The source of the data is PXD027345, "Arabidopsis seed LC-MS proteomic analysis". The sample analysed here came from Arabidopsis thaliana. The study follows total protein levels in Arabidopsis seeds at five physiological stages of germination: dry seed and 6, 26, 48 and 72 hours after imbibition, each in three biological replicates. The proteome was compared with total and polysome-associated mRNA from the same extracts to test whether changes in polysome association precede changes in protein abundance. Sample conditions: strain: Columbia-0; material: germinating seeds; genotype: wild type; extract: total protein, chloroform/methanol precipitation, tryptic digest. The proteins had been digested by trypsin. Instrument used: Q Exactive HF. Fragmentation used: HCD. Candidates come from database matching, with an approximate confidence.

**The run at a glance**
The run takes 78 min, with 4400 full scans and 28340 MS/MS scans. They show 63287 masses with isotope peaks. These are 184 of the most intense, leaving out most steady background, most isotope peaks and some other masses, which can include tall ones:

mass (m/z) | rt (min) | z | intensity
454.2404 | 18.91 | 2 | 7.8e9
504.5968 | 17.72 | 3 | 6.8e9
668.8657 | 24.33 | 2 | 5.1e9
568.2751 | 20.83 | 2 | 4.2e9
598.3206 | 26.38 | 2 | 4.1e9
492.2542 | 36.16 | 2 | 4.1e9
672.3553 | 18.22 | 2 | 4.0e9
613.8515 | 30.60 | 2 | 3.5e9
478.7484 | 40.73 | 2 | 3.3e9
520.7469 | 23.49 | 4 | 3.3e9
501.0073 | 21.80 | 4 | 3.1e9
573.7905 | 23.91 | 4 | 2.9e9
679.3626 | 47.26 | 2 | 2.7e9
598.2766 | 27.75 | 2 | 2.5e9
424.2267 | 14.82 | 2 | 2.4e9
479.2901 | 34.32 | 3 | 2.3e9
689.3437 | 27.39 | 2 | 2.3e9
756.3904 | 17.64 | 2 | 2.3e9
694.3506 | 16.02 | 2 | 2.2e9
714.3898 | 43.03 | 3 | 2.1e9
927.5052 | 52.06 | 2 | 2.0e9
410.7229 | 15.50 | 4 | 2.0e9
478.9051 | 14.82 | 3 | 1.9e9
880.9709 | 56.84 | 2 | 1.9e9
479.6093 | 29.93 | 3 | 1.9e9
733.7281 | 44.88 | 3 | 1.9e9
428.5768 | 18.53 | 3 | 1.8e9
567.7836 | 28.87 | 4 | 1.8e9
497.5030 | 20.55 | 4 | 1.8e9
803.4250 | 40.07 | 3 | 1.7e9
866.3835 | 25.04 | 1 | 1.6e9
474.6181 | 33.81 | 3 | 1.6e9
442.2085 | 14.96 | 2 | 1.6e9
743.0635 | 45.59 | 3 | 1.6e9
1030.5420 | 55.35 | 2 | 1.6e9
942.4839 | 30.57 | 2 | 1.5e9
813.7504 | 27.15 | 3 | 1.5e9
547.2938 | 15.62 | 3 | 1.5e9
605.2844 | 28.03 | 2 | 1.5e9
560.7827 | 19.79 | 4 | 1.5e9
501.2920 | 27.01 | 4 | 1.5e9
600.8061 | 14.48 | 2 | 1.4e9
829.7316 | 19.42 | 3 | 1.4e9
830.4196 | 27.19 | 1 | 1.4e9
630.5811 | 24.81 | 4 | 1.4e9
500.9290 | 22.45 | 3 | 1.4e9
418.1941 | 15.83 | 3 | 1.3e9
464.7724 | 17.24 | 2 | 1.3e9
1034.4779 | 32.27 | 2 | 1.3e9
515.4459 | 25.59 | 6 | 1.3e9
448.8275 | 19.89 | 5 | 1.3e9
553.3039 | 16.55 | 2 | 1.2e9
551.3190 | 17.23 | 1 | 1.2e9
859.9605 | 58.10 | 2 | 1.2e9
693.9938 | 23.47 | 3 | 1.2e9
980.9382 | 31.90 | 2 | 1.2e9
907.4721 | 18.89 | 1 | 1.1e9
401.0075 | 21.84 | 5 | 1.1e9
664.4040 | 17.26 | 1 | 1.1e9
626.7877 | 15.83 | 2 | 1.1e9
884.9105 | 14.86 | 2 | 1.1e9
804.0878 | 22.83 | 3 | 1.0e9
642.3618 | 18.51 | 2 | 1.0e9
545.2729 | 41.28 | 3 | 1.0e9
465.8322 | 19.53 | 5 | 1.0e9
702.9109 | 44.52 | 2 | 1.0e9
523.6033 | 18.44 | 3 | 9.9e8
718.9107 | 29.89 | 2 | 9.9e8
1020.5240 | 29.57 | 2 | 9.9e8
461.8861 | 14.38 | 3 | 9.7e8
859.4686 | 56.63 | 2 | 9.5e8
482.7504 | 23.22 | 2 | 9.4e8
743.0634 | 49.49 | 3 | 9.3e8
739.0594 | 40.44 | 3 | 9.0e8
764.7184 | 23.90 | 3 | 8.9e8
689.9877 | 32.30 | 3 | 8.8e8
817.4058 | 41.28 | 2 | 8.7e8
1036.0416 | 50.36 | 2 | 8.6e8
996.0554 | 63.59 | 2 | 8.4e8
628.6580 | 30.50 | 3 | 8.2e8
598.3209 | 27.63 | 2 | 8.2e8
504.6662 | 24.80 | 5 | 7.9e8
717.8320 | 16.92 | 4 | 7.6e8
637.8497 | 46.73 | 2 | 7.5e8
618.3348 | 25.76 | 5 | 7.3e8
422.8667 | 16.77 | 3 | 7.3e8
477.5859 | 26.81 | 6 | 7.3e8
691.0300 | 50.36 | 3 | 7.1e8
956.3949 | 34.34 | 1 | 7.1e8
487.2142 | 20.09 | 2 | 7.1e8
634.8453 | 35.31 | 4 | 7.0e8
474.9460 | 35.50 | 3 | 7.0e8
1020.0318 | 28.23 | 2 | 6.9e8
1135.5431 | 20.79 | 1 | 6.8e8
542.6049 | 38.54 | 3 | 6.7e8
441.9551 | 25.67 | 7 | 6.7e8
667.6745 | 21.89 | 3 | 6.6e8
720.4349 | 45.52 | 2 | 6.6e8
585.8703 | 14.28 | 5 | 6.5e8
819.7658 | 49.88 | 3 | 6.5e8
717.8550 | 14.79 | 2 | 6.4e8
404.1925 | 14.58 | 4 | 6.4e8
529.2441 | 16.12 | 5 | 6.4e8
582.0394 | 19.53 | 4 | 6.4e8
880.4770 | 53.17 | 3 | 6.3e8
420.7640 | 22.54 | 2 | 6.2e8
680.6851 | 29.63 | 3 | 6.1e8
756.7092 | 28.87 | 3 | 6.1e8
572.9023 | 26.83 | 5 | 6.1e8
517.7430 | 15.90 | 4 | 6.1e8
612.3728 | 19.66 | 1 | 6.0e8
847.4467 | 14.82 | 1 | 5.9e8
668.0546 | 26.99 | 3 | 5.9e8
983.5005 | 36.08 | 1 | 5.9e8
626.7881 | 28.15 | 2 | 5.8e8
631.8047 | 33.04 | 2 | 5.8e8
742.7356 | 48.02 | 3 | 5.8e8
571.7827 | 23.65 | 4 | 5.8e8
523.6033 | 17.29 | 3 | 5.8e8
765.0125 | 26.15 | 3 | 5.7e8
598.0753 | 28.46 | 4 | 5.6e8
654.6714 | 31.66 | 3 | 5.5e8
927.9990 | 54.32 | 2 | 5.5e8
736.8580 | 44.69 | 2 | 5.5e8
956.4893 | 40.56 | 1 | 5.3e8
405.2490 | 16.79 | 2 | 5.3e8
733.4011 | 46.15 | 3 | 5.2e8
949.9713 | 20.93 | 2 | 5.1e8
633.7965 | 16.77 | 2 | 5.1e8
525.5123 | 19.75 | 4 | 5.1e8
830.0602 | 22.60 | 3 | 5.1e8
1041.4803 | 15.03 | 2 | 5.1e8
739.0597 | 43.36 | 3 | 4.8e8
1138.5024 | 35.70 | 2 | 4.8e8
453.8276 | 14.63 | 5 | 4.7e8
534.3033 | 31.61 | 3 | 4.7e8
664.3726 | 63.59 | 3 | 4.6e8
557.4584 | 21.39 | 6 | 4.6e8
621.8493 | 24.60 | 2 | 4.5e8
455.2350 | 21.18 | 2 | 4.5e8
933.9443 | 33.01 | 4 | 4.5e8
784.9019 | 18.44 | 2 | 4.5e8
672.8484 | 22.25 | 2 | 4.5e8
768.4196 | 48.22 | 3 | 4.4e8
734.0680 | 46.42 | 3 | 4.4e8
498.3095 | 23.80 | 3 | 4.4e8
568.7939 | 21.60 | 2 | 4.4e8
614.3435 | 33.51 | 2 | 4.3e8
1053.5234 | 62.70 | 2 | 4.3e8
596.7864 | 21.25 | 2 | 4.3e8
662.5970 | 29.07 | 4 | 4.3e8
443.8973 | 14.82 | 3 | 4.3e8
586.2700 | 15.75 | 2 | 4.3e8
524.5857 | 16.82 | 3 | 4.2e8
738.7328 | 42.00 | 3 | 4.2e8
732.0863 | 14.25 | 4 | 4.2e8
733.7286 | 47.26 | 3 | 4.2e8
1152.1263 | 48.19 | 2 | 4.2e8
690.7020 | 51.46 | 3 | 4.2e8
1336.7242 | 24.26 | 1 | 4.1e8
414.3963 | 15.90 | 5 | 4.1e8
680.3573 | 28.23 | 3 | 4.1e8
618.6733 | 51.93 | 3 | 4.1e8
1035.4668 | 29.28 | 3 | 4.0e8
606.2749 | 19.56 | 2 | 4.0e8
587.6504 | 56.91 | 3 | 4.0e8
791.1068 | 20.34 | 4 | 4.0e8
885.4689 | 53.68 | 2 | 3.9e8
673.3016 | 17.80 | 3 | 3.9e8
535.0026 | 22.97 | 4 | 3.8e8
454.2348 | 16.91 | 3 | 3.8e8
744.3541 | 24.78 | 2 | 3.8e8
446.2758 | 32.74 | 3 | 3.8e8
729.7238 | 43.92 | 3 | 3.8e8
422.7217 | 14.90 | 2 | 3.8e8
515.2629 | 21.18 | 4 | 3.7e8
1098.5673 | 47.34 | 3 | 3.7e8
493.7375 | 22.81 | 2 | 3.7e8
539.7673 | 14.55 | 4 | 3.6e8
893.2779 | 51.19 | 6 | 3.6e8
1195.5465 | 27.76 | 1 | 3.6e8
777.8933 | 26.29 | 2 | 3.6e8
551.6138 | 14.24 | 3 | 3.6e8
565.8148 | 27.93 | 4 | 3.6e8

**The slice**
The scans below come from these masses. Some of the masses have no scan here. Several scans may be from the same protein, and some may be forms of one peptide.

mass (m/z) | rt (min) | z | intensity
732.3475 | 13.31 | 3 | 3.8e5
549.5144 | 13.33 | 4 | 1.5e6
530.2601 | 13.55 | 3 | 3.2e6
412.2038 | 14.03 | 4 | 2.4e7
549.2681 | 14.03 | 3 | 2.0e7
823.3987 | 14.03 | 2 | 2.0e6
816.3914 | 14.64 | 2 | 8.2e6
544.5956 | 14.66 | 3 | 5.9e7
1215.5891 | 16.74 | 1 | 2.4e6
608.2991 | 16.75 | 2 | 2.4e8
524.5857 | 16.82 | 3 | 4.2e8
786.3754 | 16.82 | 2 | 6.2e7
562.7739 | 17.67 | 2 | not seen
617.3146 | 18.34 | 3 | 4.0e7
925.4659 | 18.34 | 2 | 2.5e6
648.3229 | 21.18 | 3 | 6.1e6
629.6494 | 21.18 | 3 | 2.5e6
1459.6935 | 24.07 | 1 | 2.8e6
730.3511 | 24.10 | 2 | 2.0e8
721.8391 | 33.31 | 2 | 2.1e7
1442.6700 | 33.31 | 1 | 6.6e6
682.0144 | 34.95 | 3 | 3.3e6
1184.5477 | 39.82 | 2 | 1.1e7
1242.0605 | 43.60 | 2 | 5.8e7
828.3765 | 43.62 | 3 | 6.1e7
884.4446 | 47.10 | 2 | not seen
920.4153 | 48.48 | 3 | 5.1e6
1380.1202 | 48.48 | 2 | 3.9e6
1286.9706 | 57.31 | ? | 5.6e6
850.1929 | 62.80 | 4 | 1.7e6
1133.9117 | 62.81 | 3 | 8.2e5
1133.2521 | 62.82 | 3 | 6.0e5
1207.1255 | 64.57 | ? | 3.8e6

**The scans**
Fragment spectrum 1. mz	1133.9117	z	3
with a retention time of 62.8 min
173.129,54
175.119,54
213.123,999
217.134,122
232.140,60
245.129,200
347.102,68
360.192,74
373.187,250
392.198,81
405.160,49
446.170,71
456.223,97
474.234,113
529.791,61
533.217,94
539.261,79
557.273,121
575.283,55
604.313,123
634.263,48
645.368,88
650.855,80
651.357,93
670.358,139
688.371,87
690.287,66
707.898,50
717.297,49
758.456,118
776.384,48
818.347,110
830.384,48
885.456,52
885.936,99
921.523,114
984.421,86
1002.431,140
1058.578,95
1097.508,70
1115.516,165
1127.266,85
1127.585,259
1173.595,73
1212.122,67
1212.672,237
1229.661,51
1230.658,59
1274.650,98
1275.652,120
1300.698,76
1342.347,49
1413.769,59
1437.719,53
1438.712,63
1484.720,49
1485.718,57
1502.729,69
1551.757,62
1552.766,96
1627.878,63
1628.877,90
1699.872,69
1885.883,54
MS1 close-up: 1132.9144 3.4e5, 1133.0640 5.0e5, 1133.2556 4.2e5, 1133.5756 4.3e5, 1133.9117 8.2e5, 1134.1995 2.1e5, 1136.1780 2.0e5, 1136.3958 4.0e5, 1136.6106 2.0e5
Fragment assignments:
ion	m/z
precursor-NH3^3+	1127.585
y23^2+	1275.652
y7	758.456
y8	921.523
y15^2+	885.936
y11	1274.650
y13	1552.766
y9	1058.578
b12^2+ M+1	651.357
b15 M+1	1628.877
y6	645.368
b12^2+	650.855
b12	1300.698
y10	1173.595
b15	1627.878
y12 M+1	1438.712
y9^2+	529.791
y2	232.140
b13	1413.769
b11 M+1	1230.658
b5-H2O	575.283
a2	173.129
y16	1885.883
y1	175.119
y12	1437.719
b11	1229.661
Shortlist:
- SLYTQVRPNAVALVDAFN(deam)YTDHYLNSVLGR as its M+2 isotope	moderate
- SLYTQVRPNAVALVDAFNYTDHYLNSVLGR as its M+3 isotope	very weak

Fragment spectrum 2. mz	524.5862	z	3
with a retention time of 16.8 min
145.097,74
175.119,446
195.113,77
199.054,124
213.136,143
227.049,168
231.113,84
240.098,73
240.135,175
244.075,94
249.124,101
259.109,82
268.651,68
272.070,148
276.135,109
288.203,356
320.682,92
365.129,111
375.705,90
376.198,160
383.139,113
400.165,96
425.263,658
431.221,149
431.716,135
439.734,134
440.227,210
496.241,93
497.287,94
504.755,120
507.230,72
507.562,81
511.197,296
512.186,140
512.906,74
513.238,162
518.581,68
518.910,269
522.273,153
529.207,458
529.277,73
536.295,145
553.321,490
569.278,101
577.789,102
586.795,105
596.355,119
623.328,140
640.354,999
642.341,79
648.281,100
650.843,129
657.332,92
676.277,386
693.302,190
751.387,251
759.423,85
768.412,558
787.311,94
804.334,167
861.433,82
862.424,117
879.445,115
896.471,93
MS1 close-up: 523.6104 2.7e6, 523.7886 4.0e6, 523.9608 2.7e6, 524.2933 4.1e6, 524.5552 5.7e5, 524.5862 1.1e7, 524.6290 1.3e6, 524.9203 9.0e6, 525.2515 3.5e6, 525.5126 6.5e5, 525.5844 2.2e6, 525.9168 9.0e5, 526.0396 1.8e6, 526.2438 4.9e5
Fragment assignments:
ion	m/z
y5	640.354
y3	425.263
y6	768.412
y4	553.321
b4	529.207
y1	175.119
b5	676.277
y2	288.203
b4-H2O	511.197
precursor-NH3^3+	518.910
y6-NH3	751.387
y7-NH3^2+	440.227
int(Q(-nh3)K)	240.135
b6	804.334
y6-NH3^2+	376.198
y8^2+	522.273
b2	272.070
y4-NH3	536.295
y3^2+	213.136
b4-NH3	512.186
y5-NH3	623.328
y7-H2O^2+	439.734
y10^2+	650.843
y7-NH3	879.445
b3-NH3	383.139
int(FQ)	276.135
y9^2+	586.795
y9-H2O^2+	577.789
a5	648.281
b3	400.165
a2	244.075
b6-NH3	787.311
y7	896.471
y5^2+	320.682
y6-H2O^2+	375.705
precursor-H2O^3+	518.581
y4-NH3^2+	268.651
Shortlist:
- C(cam)Q(-nh3)KEFQQSQHLR	strong

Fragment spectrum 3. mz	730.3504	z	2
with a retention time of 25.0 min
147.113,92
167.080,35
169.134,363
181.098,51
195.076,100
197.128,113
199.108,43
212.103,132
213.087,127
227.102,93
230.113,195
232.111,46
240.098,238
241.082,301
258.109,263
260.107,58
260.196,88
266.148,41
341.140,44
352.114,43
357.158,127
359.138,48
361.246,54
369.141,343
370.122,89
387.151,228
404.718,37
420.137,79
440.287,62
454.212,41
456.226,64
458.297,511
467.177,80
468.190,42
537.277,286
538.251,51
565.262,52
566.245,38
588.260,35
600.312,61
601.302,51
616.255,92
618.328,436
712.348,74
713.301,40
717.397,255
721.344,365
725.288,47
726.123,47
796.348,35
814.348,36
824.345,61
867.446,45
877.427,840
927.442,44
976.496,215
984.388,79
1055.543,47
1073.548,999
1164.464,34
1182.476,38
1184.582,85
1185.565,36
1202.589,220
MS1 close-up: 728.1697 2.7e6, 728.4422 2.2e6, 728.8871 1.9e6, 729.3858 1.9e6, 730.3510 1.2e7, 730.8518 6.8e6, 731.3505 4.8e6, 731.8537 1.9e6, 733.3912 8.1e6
Fragment assignments:
ion	m/z
y9	1073.548
y7	877.427
y4	458.297
y5	618.328
precursor-H2O^2+	721.344
int(PV-CO)	169.134
b3-H2O	369.141
b2-NH3	241.082
y9^2+	537.277
b2	258.109
y6	717.397
b2-H2O	240.098
b3	387.151
y10	1202.589
y8	976.496
a2	230.113
int(PVC(cam))	357.158
int(PV)	197.128
int(EP)	227.102
y1	147.113
int(PVC(cam)VC(cam))	616.255
b3-NH3	370.122
y2	260.196
y10-H2O	1184.582
b4-NH3	467.177
int(C(cam)VC(cam))	420.137
b8-H2O	984.388
int(PVC(cam)V)	456.226
y4-H2O	440.287
y5-H2O	600.312
int(VC(cam))	260.107
y3	361.246
b5-H2O	565.262
y5-NH3	601.302
int(PT-H2O)	181.098
int(C(cam)PT)	359.138
y9-H2O	1055.543
b6-H2O	725.288
int(VC(cam)-CO)	232.111
int(PT)	199.108
b5-NH3	566.245
y10-NH3	1185.565
Shortlist:
- QEEPVC(cam)VC(cam)PTLK	very strong

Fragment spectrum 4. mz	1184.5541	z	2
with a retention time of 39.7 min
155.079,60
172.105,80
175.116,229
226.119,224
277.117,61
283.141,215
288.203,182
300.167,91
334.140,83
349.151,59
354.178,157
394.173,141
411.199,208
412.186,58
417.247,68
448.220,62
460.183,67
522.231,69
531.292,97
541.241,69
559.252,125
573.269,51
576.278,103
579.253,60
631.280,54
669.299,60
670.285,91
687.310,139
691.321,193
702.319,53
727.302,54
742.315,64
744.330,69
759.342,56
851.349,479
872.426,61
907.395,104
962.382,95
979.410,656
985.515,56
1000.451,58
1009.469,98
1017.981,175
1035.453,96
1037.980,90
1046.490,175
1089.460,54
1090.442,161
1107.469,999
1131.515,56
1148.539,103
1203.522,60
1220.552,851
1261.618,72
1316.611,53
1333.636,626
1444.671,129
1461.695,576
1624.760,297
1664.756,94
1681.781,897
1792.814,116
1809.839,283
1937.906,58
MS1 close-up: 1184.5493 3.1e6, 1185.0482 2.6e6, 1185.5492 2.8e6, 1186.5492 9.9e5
Fragment assignments:
ion	m/z
y8	1107.469
y13	1681.781
y9	1220.552
y7	979.410
y10	1333.636
y11	1461.695
y6	851.349
y12	1624.760
y14	1809.839
int(PQ)	226.119
int(GPQ)	283.141
int(GPQQ)	411.199
y5	691.321
y2	288.203
y16^2+	1017.981
y17^2+	1046.490
y8-NH3	1090.442
int(PQQ)	354.178
b6	687.310
y11-NH3	1444.671
b5	559.252
y14-NH3	1792.814
b8	907.395
b10	1148.539
y16-NH3^2+	1009.469
y4	531.292
b9	1035.453
y7-NH3	962.382
y13-NH3	1664.756
b6-NH3	670.285
y17-NH3^2+	1037.980
b3	334.140
b11	1261.618
b7	744.330
b5-H2O	541.241
y3	417.247
b2	277.117
b6-H2O	669.299
y9-NH3	1203.522
int(QGY)	349.151
int(EGPQ)	412.186
y15	1937.906
b10-NH3	1131.515
y8-H2O	1089.460
b7-NH3	727.302
int(PQQGYQ)	702.319
y10-NH3	1316.611
Shortlist:
- FEGPQQGYQLLQQC(cam)C(cam)NELR	very strong

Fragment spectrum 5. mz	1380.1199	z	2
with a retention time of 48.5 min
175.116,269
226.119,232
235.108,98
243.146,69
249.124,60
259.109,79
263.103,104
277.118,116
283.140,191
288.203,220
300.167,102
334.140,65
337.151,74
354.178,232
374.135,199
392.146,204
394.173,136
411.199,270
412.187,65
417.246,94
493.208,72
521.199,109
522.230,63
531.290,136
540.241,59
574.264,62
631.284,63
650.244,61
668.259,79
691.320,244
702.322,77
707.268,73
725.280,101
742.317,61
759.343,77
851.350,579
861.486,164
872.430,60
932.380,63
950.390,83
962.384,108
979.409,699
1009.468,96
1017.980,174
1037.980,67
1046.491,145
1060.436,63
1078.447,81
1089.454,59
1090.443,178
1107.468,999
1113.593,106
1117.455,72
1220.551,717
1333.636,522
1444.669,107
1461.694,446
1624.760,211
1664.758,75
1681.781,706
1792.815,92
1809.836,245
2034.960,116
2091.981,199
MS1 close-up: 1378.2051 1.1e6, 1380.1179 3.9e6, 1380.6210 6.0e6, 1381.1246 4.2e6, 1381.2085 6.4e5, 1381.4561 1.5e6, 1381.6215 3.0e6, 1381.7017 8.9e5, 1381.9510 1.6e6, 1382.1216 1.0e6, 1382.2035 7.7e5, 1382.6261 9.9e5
Relative to scan 4, the neutral mass is about 391.13 Da heavier. Shared peaks include that scan's y9, y10, y11, y12, y13, y14, y16^2+ and y17^2+. Moved by the same mass: scan 4's b2 to 668.259 (b5 here), b3 to 725.280 (b6 here), b5 to 950.390 (b8 here), b6 to 1078.447 (b9 here).
Fragment assignments:
ion	m/z
y8	1107.468
y9	1220.551
y13	1681.781
y7	979.409
y6	851.350
y10	1333.636
y11	1461.694
int(GPQQ)	411.199
y1	175.116
y14	1809.836
y5	691.320
int(PQQ)	354.178
int(PQ)	226.119
y2	288.203
y12	1624.760
b3	392.146
y17	2091.981
b3-H2O	374.135
int(GPQ)	283.140
y8-NH3	1090.443
y16^2+	1017.980
y17^2+	1046.491
y4	531.290
y16	2034.960
b2	277.118
b4-H2O	521.199
y7-NH3	962.384
y11-NH3	1444.669
int(FD)	263.103
b6	725.280
int(FD-CO)	235.108
y16-NH3^2+	1009.468
y3	417.246
y14-NH3	1792.815
b8	950.390
b9	1078.447
b5	668.259
b2-H2O	259.109
int(PQQGYQ)	702.322
y13-NH3	1664.758
b6-H2O	707.268
b10-H2O	1117.455
y17-NH3^2+	1037.980
int(FEG)	334.140
b8-H2O	932.380
b9-H2O	1060.436
int(PQQGY)	574.264
b5-H2O	650.244
a2	249.124
y8-H2O	1089.454
Shortlist:
- EFDFEGPQQGYQLLQQC(cam)C(cam)NELR	very strong

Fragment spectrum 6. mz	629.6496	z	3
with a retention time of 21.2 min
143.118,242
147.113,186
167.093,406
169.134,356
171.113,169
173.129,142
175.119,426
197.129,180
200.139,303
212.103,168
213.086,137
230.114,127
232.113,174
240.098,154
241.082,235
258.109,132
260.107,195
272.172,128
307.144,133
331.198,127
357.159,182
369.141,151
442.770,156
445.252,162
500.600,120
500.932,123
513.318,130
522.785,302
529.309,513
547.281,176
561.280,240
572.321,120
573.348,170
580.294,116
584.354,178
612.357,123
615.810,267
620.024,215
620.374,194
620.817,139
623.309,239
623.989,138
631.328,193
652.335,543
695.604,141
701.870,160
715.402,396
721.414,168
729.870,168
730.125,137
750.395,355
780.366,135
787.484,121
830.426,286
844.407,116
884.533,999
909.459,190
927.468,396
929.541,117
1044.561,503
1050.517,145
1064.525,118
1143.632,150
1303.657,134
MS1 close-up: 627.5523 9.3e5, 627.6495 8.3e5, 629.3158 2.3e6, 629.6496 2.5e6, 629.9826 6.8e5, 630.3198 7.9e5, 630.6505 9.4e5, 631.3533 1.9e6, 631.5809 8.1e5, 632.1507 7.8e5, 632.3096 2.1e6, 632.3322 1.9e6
Fragment assignments:
ion	m/z
y8	884.533
y11^2+	652.335
y9	1044.561
y1	175.119
y13^2+	750.395
y9^2+	522.785
precursor-H2O^3+	623.309
b2-NH3	241.082
int(PVC(cam))	357.159
y5	573.348
y4	445.252
y12^2+	701.870
y8^2+	442.770
b2-H2O	240.098
b3-H2O	369.141
y10	1143.632
y11	1303.657
b2	258.109
a2	230.114
y13^3+ M+1	500.932
y7	787.484
y13^3+	500.600
y10^2+	572.321
Shortlist:
- QEEPVC(cam)VC(cam)PTLKQAAR as its M+1 isotope	very strong

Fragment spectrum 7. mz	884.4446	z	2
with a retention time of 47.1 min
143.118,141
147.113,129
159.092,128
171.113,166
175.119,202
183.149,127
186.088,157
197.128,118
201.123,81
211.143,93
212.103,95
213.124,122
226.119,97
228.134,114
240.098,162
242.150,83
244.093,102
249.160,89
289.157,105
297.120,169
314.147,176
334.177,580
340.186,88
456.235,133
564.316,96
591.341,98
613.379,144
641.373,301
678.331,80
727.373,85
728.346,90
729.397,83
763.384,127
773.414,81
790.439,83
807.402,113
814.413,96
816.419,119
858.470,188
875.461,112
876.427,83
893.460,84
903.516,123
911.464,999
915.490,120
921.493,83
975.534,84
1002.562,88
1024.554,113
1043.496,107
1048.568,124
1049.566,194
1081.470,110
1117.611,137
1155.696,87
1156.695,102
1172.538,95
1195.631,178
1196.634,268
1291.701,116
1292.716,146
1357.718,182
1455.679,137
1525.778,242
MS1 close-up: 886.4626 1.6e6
Fragment assignments: -
Shortlist: unidentified

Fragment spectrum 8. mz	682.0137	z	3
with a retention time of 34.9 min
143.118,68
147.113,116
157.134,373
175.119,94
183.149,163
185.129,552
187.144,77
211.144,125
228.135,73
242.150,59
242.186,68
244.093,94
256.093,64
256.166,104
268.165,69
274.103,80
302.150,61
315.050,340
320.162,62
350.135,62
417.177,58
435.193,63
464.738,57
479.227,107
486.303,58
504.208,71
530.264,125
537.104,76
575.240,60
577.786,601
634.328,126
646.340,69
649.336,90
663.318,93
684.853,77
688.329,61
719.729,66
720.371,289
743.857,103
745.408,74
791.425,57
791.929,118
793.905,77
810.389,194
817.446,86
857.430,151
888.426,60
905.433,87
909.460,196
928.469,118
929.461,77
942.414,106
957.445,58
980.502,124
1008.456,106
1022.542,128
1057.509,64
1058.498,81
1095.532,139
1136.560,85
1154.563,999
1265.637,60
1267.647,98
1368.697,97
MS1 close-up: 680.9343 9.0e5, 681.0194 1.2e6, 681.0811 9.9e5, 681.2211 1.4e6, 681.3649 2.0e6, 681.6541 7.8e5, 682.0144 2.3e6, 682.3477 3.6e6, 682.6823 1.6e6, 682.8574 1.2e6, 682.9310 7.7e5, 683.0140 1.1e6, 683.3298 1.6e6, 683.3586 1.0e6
Fragment assignments:
ion	m/z
y11	1154.563
y11^2+	577.786
b2	185.129
a2	157.134
y7	720.371
int(LP-CO)	183.149
y8	857.430
y12^2+	634.328
int(LP)	211.144
y9	928.469
y1	147.113
b3	256.166
y12	1267.647
y13	1368.697
y6	649.336
y11-H2O	1136.560
int(ASD)	274.103
y13^2+	684.853
y15^2+	793.905
y2-H2O	242.186
y10	1057.509
int(ASD-H2O)	256.093
int(FAT)	320.162
int(SDF)	350.135
int(FAT-H2O)	302.150
int(AGL)	242.150
y9^2+	464.738
Shortlist:
- LAASDFATLPEAHAC(cam)TAGLK	very strong
Probable co-eluting peptide: AGDVLVFNYNPR, charge 2, m/z 682.85; its peaks: y1 175.119, b3 244.093, y5 663.318, y6 810.389, y7 909.460, y8 1022.542

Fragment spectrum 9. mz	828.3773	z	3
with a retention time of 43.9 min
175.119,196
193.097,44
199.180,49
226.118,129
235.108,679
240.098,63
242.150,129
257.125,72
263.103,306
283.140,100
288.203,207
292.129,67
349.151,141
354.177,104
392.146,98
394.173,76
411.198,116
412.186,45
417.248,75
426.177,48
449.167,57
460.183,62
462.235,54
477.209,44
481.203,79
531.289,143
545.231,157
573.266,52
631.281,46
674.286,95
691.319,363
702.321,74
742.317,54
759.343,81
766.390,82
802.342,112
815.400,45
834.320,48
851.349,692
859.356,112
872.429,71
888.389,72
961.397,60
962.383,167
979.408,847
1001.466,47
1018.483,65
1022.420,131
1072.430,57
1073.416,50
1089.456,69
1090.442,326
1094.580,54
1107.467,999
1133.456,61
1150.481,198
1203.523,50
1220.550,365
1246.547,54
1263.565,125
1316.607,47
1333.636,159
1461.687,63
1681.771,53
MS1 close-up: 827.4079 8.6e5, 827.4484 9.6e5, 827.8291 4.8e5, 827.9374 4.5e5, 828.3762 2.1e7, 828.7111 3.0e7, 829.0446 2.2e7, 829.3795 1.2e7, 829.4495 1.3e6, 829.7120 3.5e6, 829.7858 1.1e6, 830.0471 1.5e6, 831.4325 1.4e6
Against scan 4, this peptide measures about 115.02 Da heavier. Shared peaks include that scan's y5, y6, y7, y8, y9, y10, y11 and y13. Shifted by that mass: that scan's b3 to 449.167 (b4 here), b6 to 802.342 (b7 here), b7 to 859.356 (b8 here), b8 to 1022.420 (b9 here), b9 to 1150.481 (b10 here).
Fragment assignments:
ion	m/z
y8	1107.467
y7	979.408
y6	851.349
a2	235.108
y9	1220.550
y5	691.319
y8-NH3	1090.442
b2	263.103
y2	288.203
b10	1150.481
y1	175.119
y7-NH3	962.383
y10	1333.636
y8-H2O^2+	545.231
y4	531.289
int(QGY)	349.151
b9	1022.420
int(PQ)	226.118
int(QL)	242.150
b11	1263.565
int(GPQQ)	411.198
b7	802.342
b8	859.356
int(PQQ)	354.177
int(GPQ)	283.140
b3	392.146
y7-H2O^2+	481.203
y3	417.248
int(PQQGYQ)	702.321
int(QQ)	257.125
y8-H2O	1089.456
int(YQ)	292.129
y11	1461.687
b10-NH3	1133.456
y7-H2O	961.397
b4	449.167
int(GYQL)	462.235
b11-NH3	1246.547
y13	1681.771
y9-NH3	1203.523
y6-NH3	834.320
y6^2+	426.177
y10-NH3	1316.607
int(EGPQ)	412.186
int(QQGY)	477.209
Shortlist:
- DFEGPQQGYQLLQQC(cam)C(cam)NELR	very strong

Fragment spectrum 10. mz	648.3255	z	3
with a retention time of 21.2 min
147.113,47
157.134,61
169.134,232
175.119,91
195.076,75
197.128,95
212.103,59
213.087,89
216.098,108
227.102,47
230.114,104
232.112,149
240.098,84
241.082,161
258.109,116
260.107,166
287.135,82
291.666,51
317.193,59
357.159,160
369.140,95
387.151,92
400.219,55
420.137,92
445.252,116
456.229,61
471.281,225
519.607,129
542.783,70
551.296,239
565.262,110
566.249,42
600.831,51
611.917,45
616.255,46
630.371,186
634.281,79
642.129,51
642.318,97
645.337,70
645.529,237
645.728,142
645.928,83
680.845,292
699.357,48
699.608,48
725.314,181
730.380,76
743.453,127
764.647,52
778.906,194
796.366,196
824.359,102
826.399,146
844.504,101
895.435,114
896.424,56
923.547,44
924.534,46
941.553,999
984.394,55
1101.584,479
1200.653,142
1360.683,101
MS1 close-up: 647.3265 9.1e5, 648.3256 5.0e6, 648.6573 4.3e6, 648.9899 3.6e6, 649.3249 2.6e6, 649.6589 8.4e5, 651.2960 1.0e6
Against scan 3, this peptide measures about 483.27 Da heavier. Recurring here: that scan's b2 and b3. Shifted by that mass: scan 3's y1 to 630.371 (y5 here), y2 to 743.453 (y6 here), y3 to 844.504 (y7 here), y4 to 941.553 (y8 here), y5 to 1101.584 (y9 here).
Fragment assignments:
ion	m/z
y8	941.553
y9	1101.584
y11^2+	680.845
y9^2+	551.296
int(PV-CO)	169.134
y8^2+	471.281
y13^2+	778.906
y5	630.371
int(VC(cam))	260.107
b2-NH3	241.082
int(PVC(cam))	357.159
int(VC(cam)-CO)	232.112
y10	1200.653
y13^3+	519.607
y6	743.453
y4	445.252
b2	258.109
b5-H2O	565.262
a2	230.114
b7-H2O	824.359
y11	1360.683
y7	844.504
precursor-H2O^3+	642.318
int(PV)	197.128
b3-H2O	369.140
b3	387.151
int(C(cam)VC(cam))	420.137
y1	175.119
b2-H2O	240.098
y12^2+	730.380
y9-NH3^2+	542.783
int(PVC(cam)V)	456.229
y3	317.193
b8-H2O	984.394
y10^2+	600.831
int(EP)	227.102
y8-NH3	924.534
int(PVC(cam)VC(cam))	616.255
y8-H2O	923.547
b5-NH3	566.249
Shortlist:
- QEEPVC(cam)VC(cam)PTLK(cam)QAAR	strong

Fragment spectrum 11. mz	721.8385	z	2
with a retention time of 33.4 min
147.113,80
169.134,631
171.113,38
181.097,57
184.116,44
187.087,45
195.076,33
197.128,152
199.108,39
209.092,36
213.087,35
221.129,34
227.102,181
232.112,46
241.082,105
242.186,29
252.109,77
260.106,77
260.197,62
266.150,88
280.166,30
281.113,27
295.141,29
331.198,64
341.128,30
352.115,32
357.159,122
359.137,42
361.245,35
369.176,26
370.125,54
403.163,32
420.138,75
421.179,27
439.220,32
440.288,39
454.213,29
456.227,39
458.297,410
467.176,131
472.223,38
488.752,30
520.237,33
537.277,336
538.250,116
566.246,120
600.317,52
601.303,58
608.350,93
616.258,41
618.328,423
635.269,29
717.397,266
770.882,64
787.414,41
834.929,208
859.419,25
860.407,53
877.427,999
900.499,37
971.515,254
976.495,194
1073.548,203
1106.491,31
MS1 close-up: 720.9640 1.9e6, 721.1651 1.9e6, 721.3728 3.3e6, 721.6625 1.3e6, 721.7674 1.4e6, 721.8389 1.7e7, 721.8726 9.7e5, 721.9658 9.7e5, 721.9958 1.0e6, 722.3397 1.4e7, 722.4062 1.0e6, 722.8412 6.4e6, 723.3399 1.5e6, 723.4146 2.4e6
Relative to scan 3, the neutral mass is about 17.02 Da lighter. Recurring here: scan 3's y3, y4, y5, y6, y7, y8, y9 and y9^2+. Shifted by that mass: that scan's b2 to 241.082, b3 to 370.125.
Fragment assignments:
ion	m/z
y7	877.427
int(PV-CO)	169.134
y5	618.328
y4	458.297
y9^2+	537.277
y6	717.397
y9	1073.548
y8	976.495
int(EP)	227.102
int(PV)	197.128
b4	467.176
int(PVC(cam))	357.159
b5	566.246
a5	538.250
b2	241.082
y1	147.113
int(VC(cam))	260.106
int(C(cam)VC(cam))	420.138
y2	260.197
y5-NH3	601.303
int(PT-H2O)	181.097
b3	370.125
y7-NH3	860.407
y5-H2O	600.317
int(VC(cam)-CO)	232.112
int(C(cam)PT)	359.137
int(PVC(cam)VC(cam))	616.258
int(PVC(cam)V)	456.227
int(PT)	199.108
y4-H2O	440.288
int(PT-CO)	171.113
int(C(cam)PTL)	472.223
int(EP-H2O)	209.092
a2	213.087
y3	361.245
b3-H2O	352.115
y7^2+	439.220
y8^2+	488.752
int(C(cam)PT-H2O)	341.128
y2-H2O	242.186
y7-H2O	859.419
Shortlist:
- (pyro)-QEEPVC(cam)VC(cam)PTLK	very strong

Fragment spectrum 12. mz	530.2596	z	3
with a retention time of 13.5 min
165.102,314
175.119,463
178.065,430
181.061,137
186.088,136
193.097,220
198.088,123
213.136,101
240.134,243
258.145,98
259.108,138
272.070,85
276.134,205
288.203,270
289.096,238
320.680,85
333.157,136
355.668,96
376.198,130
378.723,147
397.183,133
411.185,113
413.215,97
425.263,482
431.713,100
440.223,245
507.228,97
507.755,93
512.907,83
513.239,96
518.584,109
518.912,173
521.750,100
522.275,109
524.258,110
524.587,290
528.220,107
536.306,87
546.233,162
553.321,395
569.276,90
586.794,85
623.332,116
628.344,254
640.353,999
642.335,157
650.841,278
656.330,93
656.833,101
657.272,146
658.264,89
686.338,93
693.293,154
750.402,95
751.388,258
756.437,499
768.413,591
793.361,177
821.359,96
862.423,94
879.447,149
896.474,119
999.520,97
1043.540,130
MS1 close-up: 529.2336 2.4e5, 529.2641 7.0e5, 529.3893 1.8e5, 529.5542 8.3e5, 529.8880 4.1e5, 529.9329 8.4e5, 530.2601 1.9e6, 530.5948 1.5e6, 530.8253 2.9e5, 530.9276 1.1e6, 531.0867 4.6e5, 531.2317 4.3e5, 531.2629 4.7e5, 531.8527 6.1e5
Relative to scan 2, the neutral mass is about 17.02 Da heavier. The peaks in common include scan 2's y4, y5, y5^2+, y6, y7, y8^2+, y9^2+ and y10^2+. Shifted by that mass: scan 2's b2 to 289.096, b4 to 546.233, b6 to 821.359.
Fragment assignments:
ion	m/z
y5	640.353
y6	768.413
y3	425.263
y1	175.119
y4	553.321
precursor-NH3^3+	524.587
y10^2+	650.841
y2	288.203
y6-NH3	751.388
y7-NH3^2+	440.223
int(KE-H2O)	240.134
b2	289.096
int(FQ)	276.134
b4	546.233
y10-NH3^2+	642.335
y7-NH3	879.447
y6-NH3^2+	376.198
y8	1043.540
y7	896.474
y5-NH3	623.332
b6^2+	411.185
precursor-H2O^3+	524.258
y8^2+	522.275
b4-H2O	528.220
y3^2+	213.136
int(KE)	258.145
b6	821.359
y6-H2O	750.402
y5^2+	320.680
y9^2+	586.794
b2-NH3	272.070
Shortlist:
- C(cam)QKEFQQSQHLR	very strong

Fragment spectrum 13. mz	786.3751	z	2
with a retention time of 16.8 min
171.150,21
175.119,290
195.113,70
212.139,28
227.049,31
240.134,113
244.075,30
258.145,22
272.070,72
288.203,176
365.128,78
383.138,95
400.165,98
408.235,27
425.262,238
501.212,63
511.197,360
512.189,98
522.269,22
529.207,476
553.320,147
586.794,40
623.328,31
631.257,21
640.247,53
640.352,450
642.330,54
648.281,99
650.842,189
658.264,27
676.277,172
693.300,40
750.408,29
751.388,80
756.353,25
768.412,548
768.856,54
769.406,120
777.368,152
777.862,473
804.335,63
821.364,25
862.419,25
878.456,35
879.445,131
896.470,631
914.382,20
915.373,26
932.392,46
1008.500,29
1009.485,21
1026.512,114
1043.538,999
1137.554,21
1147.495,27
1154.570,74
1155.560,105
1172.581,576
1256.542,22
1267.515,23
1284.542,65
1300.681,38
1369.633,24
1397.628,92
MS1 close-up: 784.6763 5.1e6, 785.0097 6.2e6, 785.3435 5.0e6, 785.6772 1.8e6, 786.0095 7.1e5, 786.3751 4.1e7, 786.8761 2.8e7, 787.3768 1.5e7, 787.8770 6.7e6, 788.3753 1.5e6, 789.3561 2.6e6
The same neutral mass as scan 2, at another charge and at about the same time. The peaks in common include scan 2's y3, y4, y5, y6, y7, y8^2+, y9^2+ and y10^2+.
Fragment assignments:
ion	m/z
y8	1043.538
y7	896.470
y9	1172.581
y6	768.412
b4	529.207
precursor-NH3^2+	777.862
y5	640.352
b4-H2O	511.197
y1	175.119
y3	425.262
y10^2+	650.842
y2	288.203
b5	676.277
precursor-H2O^2+	777.368
y4	553.320
y7-NH3	879.445
y8-NH3	1026.512
int(Q(-nh3)K)	240.134
y9-NH3	1155.560
a5	648.281
b3	400.165
b3-NH3	383.138
b11	1397.628
y6-NH3	751.388
y9-H2O	1154.570
b2	272.070
b10	1284.542
b6	804.335
b8-H2O^2+	501.212
y10-NH3^2+	642.330
b7	932.392
y9^2+	586.794
y10	1300.681
y7-H2O	878.456
y5-NH3	623.328
a2	244.075
y6-H2O	750.408
int(Q(-nh3)K-CO)	212.139
y3-NH3	408.235
b5-H2O	658.264
b7-NH3	915.373
a11	1369.633
b10-NH3	1267.515
a10	1256.542
int(KE)	258.145
y8^2+	522.269
b7-H2O	914.382
Shortlist:
- C(cam)Q(-nh3)KEFQQSQHLR	strong

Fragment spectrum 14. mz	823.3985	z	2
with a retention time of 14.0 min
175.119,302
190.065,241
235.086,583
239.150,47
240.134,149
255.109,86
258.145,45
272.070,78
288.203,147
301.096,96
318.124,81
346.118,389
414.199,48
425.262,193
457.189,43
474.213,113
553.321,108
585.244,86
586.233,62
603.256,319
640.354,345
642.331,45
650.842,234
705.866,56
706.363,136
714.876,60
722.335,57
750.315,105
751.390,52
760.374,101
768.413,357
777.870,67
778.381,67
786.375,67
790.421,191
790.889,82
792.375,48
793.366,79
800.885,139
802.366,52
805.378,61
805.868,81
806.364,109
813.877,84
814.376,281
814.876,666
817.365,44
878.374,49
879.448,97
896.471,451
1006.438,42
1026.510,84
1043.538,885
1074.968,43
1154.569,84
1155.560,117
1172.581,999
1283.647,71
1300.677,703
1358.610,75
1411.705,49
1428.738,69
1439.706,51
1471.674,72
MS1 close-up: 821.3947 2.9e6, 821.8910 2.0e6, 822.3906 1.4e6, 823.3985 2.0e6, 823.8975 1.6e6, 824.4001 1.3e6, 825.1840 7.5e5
Against scan 12, the neutral mass is about 57.03 Da heavier. Recurring here: that scan's y2, y3, y4, y5, y6, y7, y8 and y10^2+. Shifted by that mass: that scan's b2 to 346.118, b4 to 603.256.
Fragment assignments:
ion	m/z
y9	1172.581
y8	1043.538
y10	1300.677
precursor-NH3^2+	814.876
y7	896.471
b2	346.118
y6	768.413
y5	640.354
b4	603.256
y1	175.119
a1	190.065
y10^2+	650.842
y3	425.262
int(KE-H2O)	240.134
y2	288.203
y11-NH3^2+	706.363
y9-NH3	1155.560
b3	474.213
y4	553.321
y7-NH3	879.448
b4-H2O	585.244
y8-NH3	1026.510
y9-H2O	1154.569
a2	318.124
b11	1471.674
y10-NH3	1283.647
y11	1428.738
b4-NH3	586.233
y11^2+	714.876
y11-H2O^2+	705.866
y6-NH3	751.390
y11-NH3	1411.705
y10-NH3^2+	642.331
int(KE)	258.145
b3-NH3	457.189
b7	1006.438
Shortlist:
- (cam)-C(cam)QKEFQQSQHLR	strong

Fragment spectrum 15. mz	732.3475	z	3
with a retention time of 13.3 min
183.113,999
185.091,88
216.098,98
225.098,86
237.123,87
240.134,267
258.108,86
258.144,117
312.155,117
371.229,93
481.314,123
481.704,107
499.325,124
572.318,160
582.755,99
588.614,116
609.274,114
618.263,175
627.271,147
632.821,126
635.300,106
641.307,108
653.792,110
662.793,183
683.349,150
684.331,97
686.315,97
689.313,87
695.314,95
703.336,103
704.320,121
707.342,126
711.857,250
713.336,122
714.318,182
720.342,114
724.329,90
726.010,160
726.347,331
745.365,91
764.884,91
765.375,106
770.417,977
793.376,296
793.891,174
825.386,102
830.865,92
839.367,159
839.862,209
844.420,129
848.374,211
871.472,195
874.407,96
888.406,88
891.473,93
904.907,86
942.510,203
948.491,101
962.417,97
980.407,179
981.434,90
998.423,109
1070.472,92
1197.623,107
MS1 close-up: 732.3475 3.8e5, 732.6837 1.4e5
Fragment assignments:
ion	m/z
y8	770.417
precursor-H2O^3+	726.347
y10	942.510
y9	871.472
b13^2+	662.793
b9-H2O	980.407
b5-H2O	618.263
y6	572.318
b12^2+	627.271
b14-H2O^2+	704.320
b13-H2O^2+	653.792
b9	998.423
y13	1197.623
b11-H2O^2+	582.755
b2	225.098
Shortlist:
- HSHHHSSSTPSAATPTPTAGAR	strong

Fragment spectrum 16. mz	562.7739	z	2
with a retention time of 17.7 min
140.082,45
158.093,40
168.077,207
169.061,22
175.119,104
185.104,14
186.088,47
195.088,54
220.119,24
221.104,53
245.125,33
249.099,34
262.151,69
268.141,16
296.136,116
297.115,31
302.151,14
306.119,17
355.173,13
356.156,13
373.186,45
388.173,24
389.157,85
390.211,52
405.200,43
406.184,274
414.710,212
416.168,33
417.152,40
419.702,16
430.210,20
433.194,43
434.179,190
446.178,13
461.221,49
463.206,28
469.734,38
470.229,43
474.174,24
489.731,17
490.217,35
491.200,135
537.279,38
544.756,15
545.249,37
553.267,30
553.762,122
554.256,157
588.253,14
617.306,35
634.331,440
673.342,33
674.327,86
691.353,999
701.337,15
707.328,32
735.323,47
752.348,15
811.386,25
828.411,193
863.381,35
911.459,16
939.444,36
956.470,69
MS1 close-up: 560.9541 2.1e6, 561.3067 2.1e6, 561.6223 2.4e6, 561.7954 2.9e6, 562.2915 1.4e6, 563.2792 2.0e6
Fragment assignments: -
Shortlist: not identified

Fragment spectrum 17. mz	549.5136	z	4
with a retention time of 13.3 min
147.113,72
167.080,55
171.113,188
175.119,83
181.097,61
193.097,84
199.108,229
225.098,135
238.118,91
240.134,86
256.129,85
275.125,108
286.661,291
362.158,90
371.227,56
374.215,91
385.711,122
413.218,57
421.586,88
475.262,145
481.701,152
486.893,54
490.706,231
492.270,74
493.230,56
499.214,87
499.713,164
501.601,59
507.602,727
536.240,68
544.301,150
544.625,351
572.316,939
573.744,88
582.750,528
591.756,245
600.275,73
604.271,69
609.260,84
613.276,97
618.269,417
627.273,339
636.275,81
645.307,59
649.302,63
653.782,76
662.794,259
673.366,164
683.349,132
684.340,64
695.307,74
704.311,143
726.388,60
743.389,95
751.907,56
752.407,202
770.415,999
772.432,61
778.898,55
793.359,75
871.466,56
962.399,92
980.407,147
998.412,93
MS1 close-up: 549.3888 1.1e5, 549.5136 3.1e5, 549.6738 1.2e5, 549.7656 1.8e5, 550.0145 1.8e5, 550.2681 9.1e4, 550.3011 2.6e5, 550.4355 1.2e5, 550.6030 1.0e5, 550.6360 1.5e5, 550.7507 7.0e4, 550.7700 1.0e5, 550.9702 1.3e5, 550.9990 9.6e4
The same neutral mass as scan 15, at another charge and at about the same time. Recurring here: scan 15's b2, b9, b12^2+, b13^2+, y6, y8 and y9.
Fragment assignments:
ion	m/z
y8	770.415
y6	572.316
b11-H2O^2+	582.750
b5-H2O	618.269
b12^2+	627.273
y6^2+	286.661
b13^2+	662.794
b11^2+	591.756
b9-H2O^2+	490.706
int(TP)	199.108
y8-H2O	752.407
int(TP-CO)	171.113
b9^2+	499.713
y7	673.366
b9-H2O	980.407
y5	475.262
b14-H2O^2+	704.311
b2	225.098
y8^2+	385.711
int(HH)	275.125
b9	998.412
int(PSA-H2O)	238.118
y4	374.215
b3	362.158
b4	499.214
int(PSA)	256.129
y1	175.119
b5	636.275
b13-H2O^2+	653.782
int(TP-H2O)	181.097
y9	871.466
Shortlist:
- HSHHHSSSTPSAATPTPTAGAR	very strong

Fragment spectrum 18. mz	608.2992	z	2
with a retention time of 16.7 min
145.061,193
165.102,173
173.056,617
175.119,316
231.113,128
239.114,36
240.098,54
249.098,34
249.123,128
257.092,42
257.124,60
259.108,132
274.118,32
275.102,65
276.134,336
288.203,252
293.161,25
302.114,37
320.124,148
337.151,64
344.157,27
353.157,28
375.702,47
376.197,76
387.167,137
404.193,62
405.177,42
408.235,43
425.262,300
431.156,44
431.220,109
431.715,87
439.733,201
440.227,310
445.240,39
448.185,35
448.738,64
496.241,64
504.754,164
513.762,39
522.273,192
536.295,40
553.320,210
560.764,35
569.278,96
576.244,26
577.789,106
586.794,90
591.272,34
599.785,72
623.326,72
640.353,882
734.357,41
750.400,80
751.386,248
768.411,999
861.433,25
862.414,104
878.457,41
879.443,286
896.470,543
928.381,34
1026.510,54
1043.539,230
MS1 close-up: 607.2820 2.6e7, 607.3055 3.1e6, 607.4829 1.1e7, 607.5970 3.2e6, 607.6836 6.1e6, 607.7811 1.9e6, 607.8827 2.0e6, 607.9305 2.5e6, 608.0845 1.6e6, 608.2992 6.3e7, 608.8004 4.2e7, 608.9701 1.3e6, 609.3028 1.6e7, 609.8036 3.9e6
Relative to scan 12, the neutral mass is about 373.17 Da lighter. The peaks in common include that scan's y2, y3, y4, y5, y6, y7, y8 and y8^2+. Shifted by that mass: that scan's b4 to 173.056 (b1 here), b6 to 448.185 (b3 here).
Fragment assignments:
ion	m/z
y6	768.411
y5	640.353
b1	173.056
y7	896.470
int(FQ)	276.134
y1	175.119
y7-NH3^2+	440.227
y3	425.262
y7-NH3	879.443
y2	288.203
y6-NH3	751.386
y8	1043.539
y4	553.320
y7-H2O^2+	439.733
a1	145.061
y8^2+	522.273
b2	320.124
y6-H2O	750.400
y6-NH3^2+	376.197
precursor-NH3^2+	599.785
y5-NH3	623.326
y7^2+	448.738
int(FQQ)	404.193
int(QQ)	257.124
y8-NH3	1026.510
y6-H2O^2+	375.702
b3-NH3	431.156
y3-NH3	408.235
y7-H2O	878.457
y4-NH3	536.295
y8-NH3^2+	513.762
b2-H2O	302.114
b3	448.185
int(SQH)	353.157
int(QQS)	344.157
b4	576.244
Shortlist:
- (carb)-EFQQSQHLR	strong

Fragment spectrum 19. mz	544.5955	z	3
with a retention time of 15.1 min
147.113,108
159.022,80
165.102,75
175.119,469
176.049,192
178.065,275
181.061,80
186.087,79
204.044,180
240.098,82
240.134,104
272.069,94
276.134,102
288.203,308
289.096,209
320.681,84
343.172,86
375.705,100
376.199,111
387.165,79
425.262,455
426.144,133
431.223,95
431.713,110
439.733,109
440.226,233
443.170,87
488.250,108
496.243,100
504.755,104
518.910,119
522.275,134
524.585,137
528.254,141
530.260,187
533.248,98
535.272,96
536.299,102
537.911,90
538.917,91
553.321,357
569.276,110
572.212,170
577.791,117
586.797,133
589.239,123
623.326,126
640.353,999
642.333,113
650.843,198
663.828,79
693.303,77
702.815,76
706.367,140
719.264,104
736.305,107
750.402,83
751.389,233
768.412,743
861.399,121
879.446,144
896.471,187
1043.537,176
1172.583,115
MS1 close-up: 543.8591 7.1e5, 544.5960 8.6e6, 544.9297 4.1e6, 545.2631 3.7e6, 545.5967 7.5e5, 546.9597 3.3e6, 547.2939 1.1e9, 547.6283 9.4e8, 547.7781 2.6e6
Relative to scan 14, this peptide measures about 14.02 Da lighter. Shared peaks include that scan's y3, y4, y5, y6, y7, y8, y9 and y10^2+. Moved by the same mass: scan 14's b4 to 589.239.
Fragment assignments:
ion	m/z
y5	640.353
y6	768.412
y1	175.119
y3	425.262
y4	553.321
y2	288.203
y7-NH3^2+	440.226
y6-NH3	751.389
y10^2+	650.843
a1	176.049
y7	896.471
b1	204.044
y8	1043.537
b4-NH3	572.212
y7-NH3	879.446
y8^2+	522.275
y9^2+	586.797
y5-NH3	623.326
b4	589.239
y9-H2O^2+	577.791
y9	1172.583
y10-NH3^2+	642.333
y6-NH3^2+	376.199
y7-H2O^2+	439.733
b5	736.305
y4-NH3	536.299
int(FQ)	276.134
y6-H2O^2+	375.705
precursor-NH3^3+	538.917
b3-NH3	443.170
y5^2+	320.681
y6-H2O	750.402
Shortlist:
- (carb)-C(cam)QKEFQQSQHLR	strong

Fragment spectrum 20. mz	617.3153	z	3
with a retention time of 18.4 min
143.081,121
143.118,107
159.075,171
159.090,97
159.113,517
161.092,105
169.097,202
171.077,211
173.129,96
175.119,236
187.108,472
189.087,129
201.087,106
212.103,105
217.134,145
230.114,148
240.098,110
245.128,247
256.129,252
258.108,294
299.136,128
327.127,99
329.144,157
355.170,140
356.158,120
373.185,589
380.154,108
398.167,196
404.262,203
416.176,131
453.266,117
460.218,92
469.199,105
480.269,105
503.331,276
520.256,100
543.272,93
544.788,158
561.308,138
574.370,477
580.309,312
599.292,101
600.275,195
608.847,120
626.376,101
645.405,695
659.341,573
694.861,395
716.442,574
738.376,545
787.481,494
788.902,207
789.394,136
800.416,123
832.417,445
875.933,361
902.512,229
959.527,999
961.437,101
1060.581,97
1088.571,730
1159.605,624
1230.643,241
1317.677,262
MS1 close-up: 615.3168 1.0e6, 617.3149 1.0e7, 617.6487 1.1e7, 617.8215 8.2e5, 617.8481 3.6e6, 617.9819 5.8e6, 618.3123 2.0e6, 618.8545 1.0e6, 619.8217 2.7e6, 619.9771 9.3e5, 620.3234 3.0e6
Fragment assignments:
ion	m/z
y10	959.527
y11	1088.571
y6	645.405
y12	1159.605
y7	716.442
y14^2+	659.341
y16^2+	738.376
a2	159.113
y8	787.481
y5	574.370
b2	187.108
y18^2+	832.417
y15^2+	694.861
y19^2+	875.933
y12^2+	580.309
int(AEG)	258.108
y4	503.331
y14	1317.677
b3-H2O	256.129
y13	1230.643
y9	902.512
int(ST-H2O)	171.077
y17^2+	788.902
y3	404.262
b2-H2O	169.097
int(SA)	159.075
y11^2+	544.788
int(AAEG)	329.144
int(ASA)	230.114
int(ST)	189.087
int(AA)	143.081
int(AEG-H2O)	240.098
int(AE)	201.087
y10^2+	480.269
int(ST-CO)	161.092
int(ASA-H2O)	212.103
Shortlist:
- VSSTSASAAEGDAAAAVTRK	very strong

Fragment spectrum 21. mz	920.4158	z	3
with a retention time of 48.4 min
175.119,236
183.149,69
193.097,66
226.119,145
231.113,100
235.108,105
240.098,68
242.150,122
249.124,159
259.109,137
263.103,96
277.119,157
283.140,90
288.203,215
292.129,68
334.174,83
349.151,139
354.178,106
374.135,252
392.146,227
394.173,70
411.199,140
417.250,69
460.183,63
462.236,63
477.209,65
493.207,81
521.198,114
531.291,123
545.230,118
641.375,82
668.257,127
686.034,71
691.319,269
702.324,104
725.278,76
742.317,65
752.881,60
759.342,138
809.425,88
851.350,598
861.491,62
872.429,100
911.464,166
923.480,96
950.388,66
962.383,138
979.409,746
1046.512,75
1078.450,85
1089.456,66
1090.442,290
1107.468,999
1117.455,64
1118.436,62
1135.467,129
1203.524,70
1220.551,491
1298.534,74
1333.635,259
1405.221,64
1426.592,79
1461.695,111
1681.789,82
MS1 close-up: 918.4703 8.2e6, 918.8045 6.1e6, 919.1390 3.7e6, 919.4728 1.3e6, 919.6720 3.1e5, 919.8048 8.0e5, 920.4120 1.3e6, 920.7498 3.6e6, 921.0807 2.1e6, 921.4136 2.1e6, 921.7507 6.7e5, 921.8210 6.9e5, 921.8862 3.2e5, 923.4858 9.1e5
The same neutral mass as scan 5, in a different charge state and at about the same time. The peaks in common include scan 5's y5, y6, y7, y8, y9, y10, y11 and y13.
Fragment assignments:
ion	m/z
y8	1107.468
y7	979.409
y6	851.350
y9	1220.551
y8-NH3	1090.442
y5	691.319
y10	1333.635
b3-H2O	374.135
y1	175.119
b3	392.146
y2	288.203
a2	249.124
b2	277.119
int(PQ)	226.119
int(GPQQ)	411.199
int(QGY)	349.151
y7-NH3	962.383
b2-H2O	259.109
b10	1135.467
b5	668.257
y4	531.291
int(QL)	242.150
y8-H2O^2+	545.230
b4-H2O	521.198
y11	1461.695
int(PQQ)	354.178
int(FD-CO)	235.108
int(PQQGYQ)	702.324
int(FD)	263.103
int(GPQ)	283.140
b9	1078.450
y13	1681.789
b12	1426.592
b6	725.278
b11	1298.534
y9-NH3	1203.524
y3	417.250
int(YQ)	292.129
b8	950.388
y8-H2O	1089.456
int(QQGY)	477.209
b10-H2O	1117.455
int(GYQL)	462.236
b10-NH3	1118.436
Shortlist:
- EFDFEGPQQGYQLLQQC(cam)C(cam)NELR	very strong

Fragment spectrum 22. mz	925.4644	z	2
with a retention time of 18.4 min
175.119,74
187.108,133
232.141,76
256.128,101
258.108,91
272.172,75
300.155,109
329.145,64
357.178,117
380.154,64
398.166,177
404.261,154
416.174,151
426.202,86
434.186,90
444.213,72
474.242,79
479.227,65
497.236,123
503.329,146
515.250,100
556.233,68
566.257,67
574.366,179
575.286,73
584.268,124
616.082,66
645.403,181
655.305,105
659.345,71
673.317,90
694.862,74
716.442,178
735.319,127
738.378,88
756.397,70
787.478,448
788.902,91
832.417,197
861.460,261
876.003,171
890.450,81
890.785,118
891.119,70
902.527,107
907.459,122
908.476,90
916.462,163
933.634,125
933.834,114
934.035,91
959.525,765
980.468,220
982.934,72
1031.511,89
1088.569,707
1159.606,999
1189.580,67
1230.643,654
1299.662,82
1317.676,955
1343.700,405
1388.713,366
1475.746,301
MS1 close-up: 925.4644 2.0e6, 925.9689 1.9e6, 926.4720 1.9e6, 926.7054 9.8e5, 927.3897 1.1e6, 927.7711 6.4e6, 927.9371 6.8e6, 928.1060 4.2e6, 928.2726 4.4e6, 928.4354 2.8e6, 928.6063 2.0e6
Same neutral mass as scan 20, at another charge and at about the same time. The peaks in common include scan 20's y12, y13, y14, y14^2+, y15^2+, y16^2+, y17^2+ and y18^2+.
Fragment assignments:
ion	m/z
y12	1159.606
y14	1317.676
y10	959.525
y11	1088.569
y13	1230.643
y8	787.478
y15	1388.713
y16	1475.746
y18^2+	832.417
y6	645.403
y5	574.366
y7	716.442
precursor-H2O^2+	916.462
y3	404.261
y4	503.329
b2	187.108
b4-H2O	357.178
b3-H2O	256.128
b6-H2O	515.250
y17^2+	788.902
int(AEG)	258.108
b8-H2O	673.317
y16^2+	738.378
y14-H2O	1299.662
y15^2+	694.862
b5-H2O	444.213
y14^2+	659.345
int(AAEG)	329.145
Shortlist:
- VSSTSASAAEGDAAAAVTRK	very strong

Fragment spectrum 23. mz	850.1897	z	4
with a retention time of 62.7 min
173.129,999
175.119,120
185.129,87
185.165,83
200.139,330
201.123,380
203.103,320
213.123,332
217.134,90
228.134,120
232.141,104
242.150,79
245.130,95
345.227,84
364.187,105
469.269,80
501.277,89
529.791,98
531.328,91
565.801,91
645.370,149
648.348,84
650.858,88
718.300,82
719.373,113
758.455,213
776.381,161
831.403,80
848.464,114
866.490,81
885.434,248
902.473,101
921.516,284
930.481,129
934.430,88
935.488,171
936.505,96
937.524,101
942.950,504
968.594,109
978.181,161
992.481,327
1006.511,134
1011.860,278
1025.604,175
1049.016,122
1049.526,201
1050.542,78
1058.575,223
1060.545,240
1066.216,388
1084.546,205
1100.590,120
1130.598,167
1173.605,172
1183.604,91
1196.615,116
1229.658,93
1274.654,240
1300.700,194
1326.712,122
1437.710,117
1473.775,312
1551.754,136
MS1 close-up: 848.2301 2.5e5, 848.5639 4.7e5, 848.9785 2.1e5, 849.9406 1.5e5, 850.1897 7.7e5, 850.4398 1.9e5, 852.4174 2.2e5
Fragment assignments:
ion	m/z
a2	173.129
y16^2+	942.950
y28^3+	1066.216
b2	201.123
int(QV-CO)	200.139
y17^2+	992.481
y8	921.516
y27^3+	1011.860
y15^2+	885.434
y11	1274.654
y9	1058.575
y7	758.455
y19^2+	1084.546
y18^2+ M+1	1049.526
b12	1300.700
y10	1173.605
y25^3+	935.488
b10	1130.598
y13^2+	776.381
y26^3+	978.181
y6	645.370
y13	1551.754
y18^2+	1049.016
int(QV)	228.134
y1	175.119
y12	1437.710
b7	848.464
b3	364.187
y2	232.141
y24^3+	902.473
y9^2+	529.791
b11	1229.658
y5	531.328
b10^2+	565.801
b12^2+	650.858
y16-NH3^2+	934.430
int(AL)	185.129
y3	345.227
int(AVA)	242.150
Shortlist:
- SLYTQVRPNAVALVDAFNYTDHYLNSVLGR as its M+1 isotope	very strong

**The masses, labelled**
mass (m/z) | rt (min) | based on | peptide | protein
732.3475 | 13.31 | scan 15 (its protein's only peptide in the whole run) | HSHHHSSSTPSAATPTPTAGAR | PHOS34 (rests on one peptide)
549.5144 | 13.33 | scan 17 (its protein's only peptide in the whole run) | HSHHHSSSTPSAATPTPTAGAR | PHOS34 (rests on one peptide)
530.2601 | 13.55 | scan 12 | C(cam)QKEFQQSQHLR | AT2S3 (or a close relative)
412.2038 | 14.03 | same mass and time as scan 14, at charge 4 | (cam)-C(cam)QKEFQQSQHLR | AT2S3 (or a close relative)
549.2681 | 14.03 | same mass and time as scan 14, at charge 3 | (cam)-C(cam)QKEFQQSQHLR | AT2S3 (or a close relative)
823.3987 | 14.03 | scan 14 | (cam)-C(cam)QKEFQQSQHLR | AT2S3 (or a close relative)
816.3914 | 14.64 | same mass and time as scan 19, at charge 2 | (carb)-C(cam)QKEFQQSQHLR | AT2S3 (or a close relative)
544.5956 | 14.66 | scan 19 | (carb)-C(cam)QKEFQQSQHLR | AT2S3 (or a close relative)
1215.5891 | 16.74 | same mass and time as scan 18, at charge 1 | (carb)-EFQQSQHLR | AT2S3 (or a close relative)
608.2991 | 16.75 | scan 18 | (carb)-EFQQSQHLR | AT2S3 (or a close relative)
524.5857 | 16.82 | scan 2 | C(cam)Q(-nh3)KEFQQSQHLR | AT2S3 (or a close relative)
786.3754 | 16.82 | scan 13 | C(cam)Q(-nh3)KEFQQSQHLR | AT2S3 (or a close relative)
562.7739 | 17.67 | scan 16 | unknown | -
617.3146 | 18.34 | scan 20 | VSSTSASAAEGDAAAAVTRK | At1g62000
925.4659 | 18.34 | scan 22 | VSSTSASAAEGDAAAAVTRK | At1g62000
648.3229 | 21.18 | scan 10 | QEEPVC(cam)VC(cam)PTLK(cam)QAAR | AT2S3
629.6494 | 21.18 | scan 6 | QEEPVC(cam)VC(cam)PTLKQAAR as its M+1 isotope | AT2S3
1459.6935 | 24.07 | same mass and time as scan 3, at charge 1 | QEEPVC(cam)VC(cam)PTLK | AT2S3
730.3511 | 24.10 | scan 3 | QEEPVC(cam)VC(cam)PTLK | AT2S3
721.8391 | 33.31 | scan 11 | (pyro)-QEEPVC(cam)VC(cam)PTLK | AT2S3
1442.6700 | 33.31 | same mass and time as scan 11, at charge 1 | (pyro)-QEEPVC(cam)VC(cam)PTLK | AT2S3
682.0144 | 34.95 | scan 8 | LAASDFATLPEAHAC(cam)TAGLK | ACX1
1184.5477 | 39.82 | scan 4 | FEGPQQGYQLLQQC(cam)C(cam)NELR | AT2S3
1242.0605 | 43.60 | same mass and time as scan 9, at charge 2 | DFEGPQQGYQLLQQC(cam)C(cam)NELR | AT2S3
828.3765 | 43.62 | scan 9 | DFEGPQQGYQLLQQC(cam)C(cam)NELR | AT2S3
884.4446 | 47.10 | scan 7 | unknown | -
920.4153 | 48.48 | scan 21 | EFDFEGPQQGYQLLQQC(cam)C(cam)NELR | AT2S3
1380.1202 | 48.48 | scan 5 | EFDFEGPQQGYQLLQQC(cam)C(cam)NELR | AT2S3
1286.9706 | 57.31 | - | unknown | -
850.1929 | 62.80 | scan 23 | SLYTQVRPNAVALVDAFNYTDHYLNSVLGR as its M+1 isotope | ACX1
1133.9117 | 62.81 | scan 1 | SLYTQVRPNAVALVDAFN(deam)YTDHYLNSVLGR as its M+2 isotope (uncertain) | ACX1
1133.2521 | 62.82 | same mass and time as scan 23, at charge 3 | SLYTQVRPNAVALVDAFNYTDHYLNSVLGR as its M+1 isotope | ACX1
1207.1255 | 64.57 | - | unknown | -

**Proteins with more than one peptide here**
- Scans 1, 8 and 23: 2 peptides of Peroxisomal acyl-coenzyme A oxidase 1 (ACX1, O65202). These scans cover residues 362-381 and 591-620 of its 664 residues.
- Scans 2, 3, 4, 5, 6, 9, 10, 11, 12, 13, 14, 18, 19 and 21: 7 peptides of 2S seed storage protein 3 (AT2S3, P15459). These scans cover residues 45-56 and 79-116 of its 164 residues. 2 of the peptides could also come from a close relative.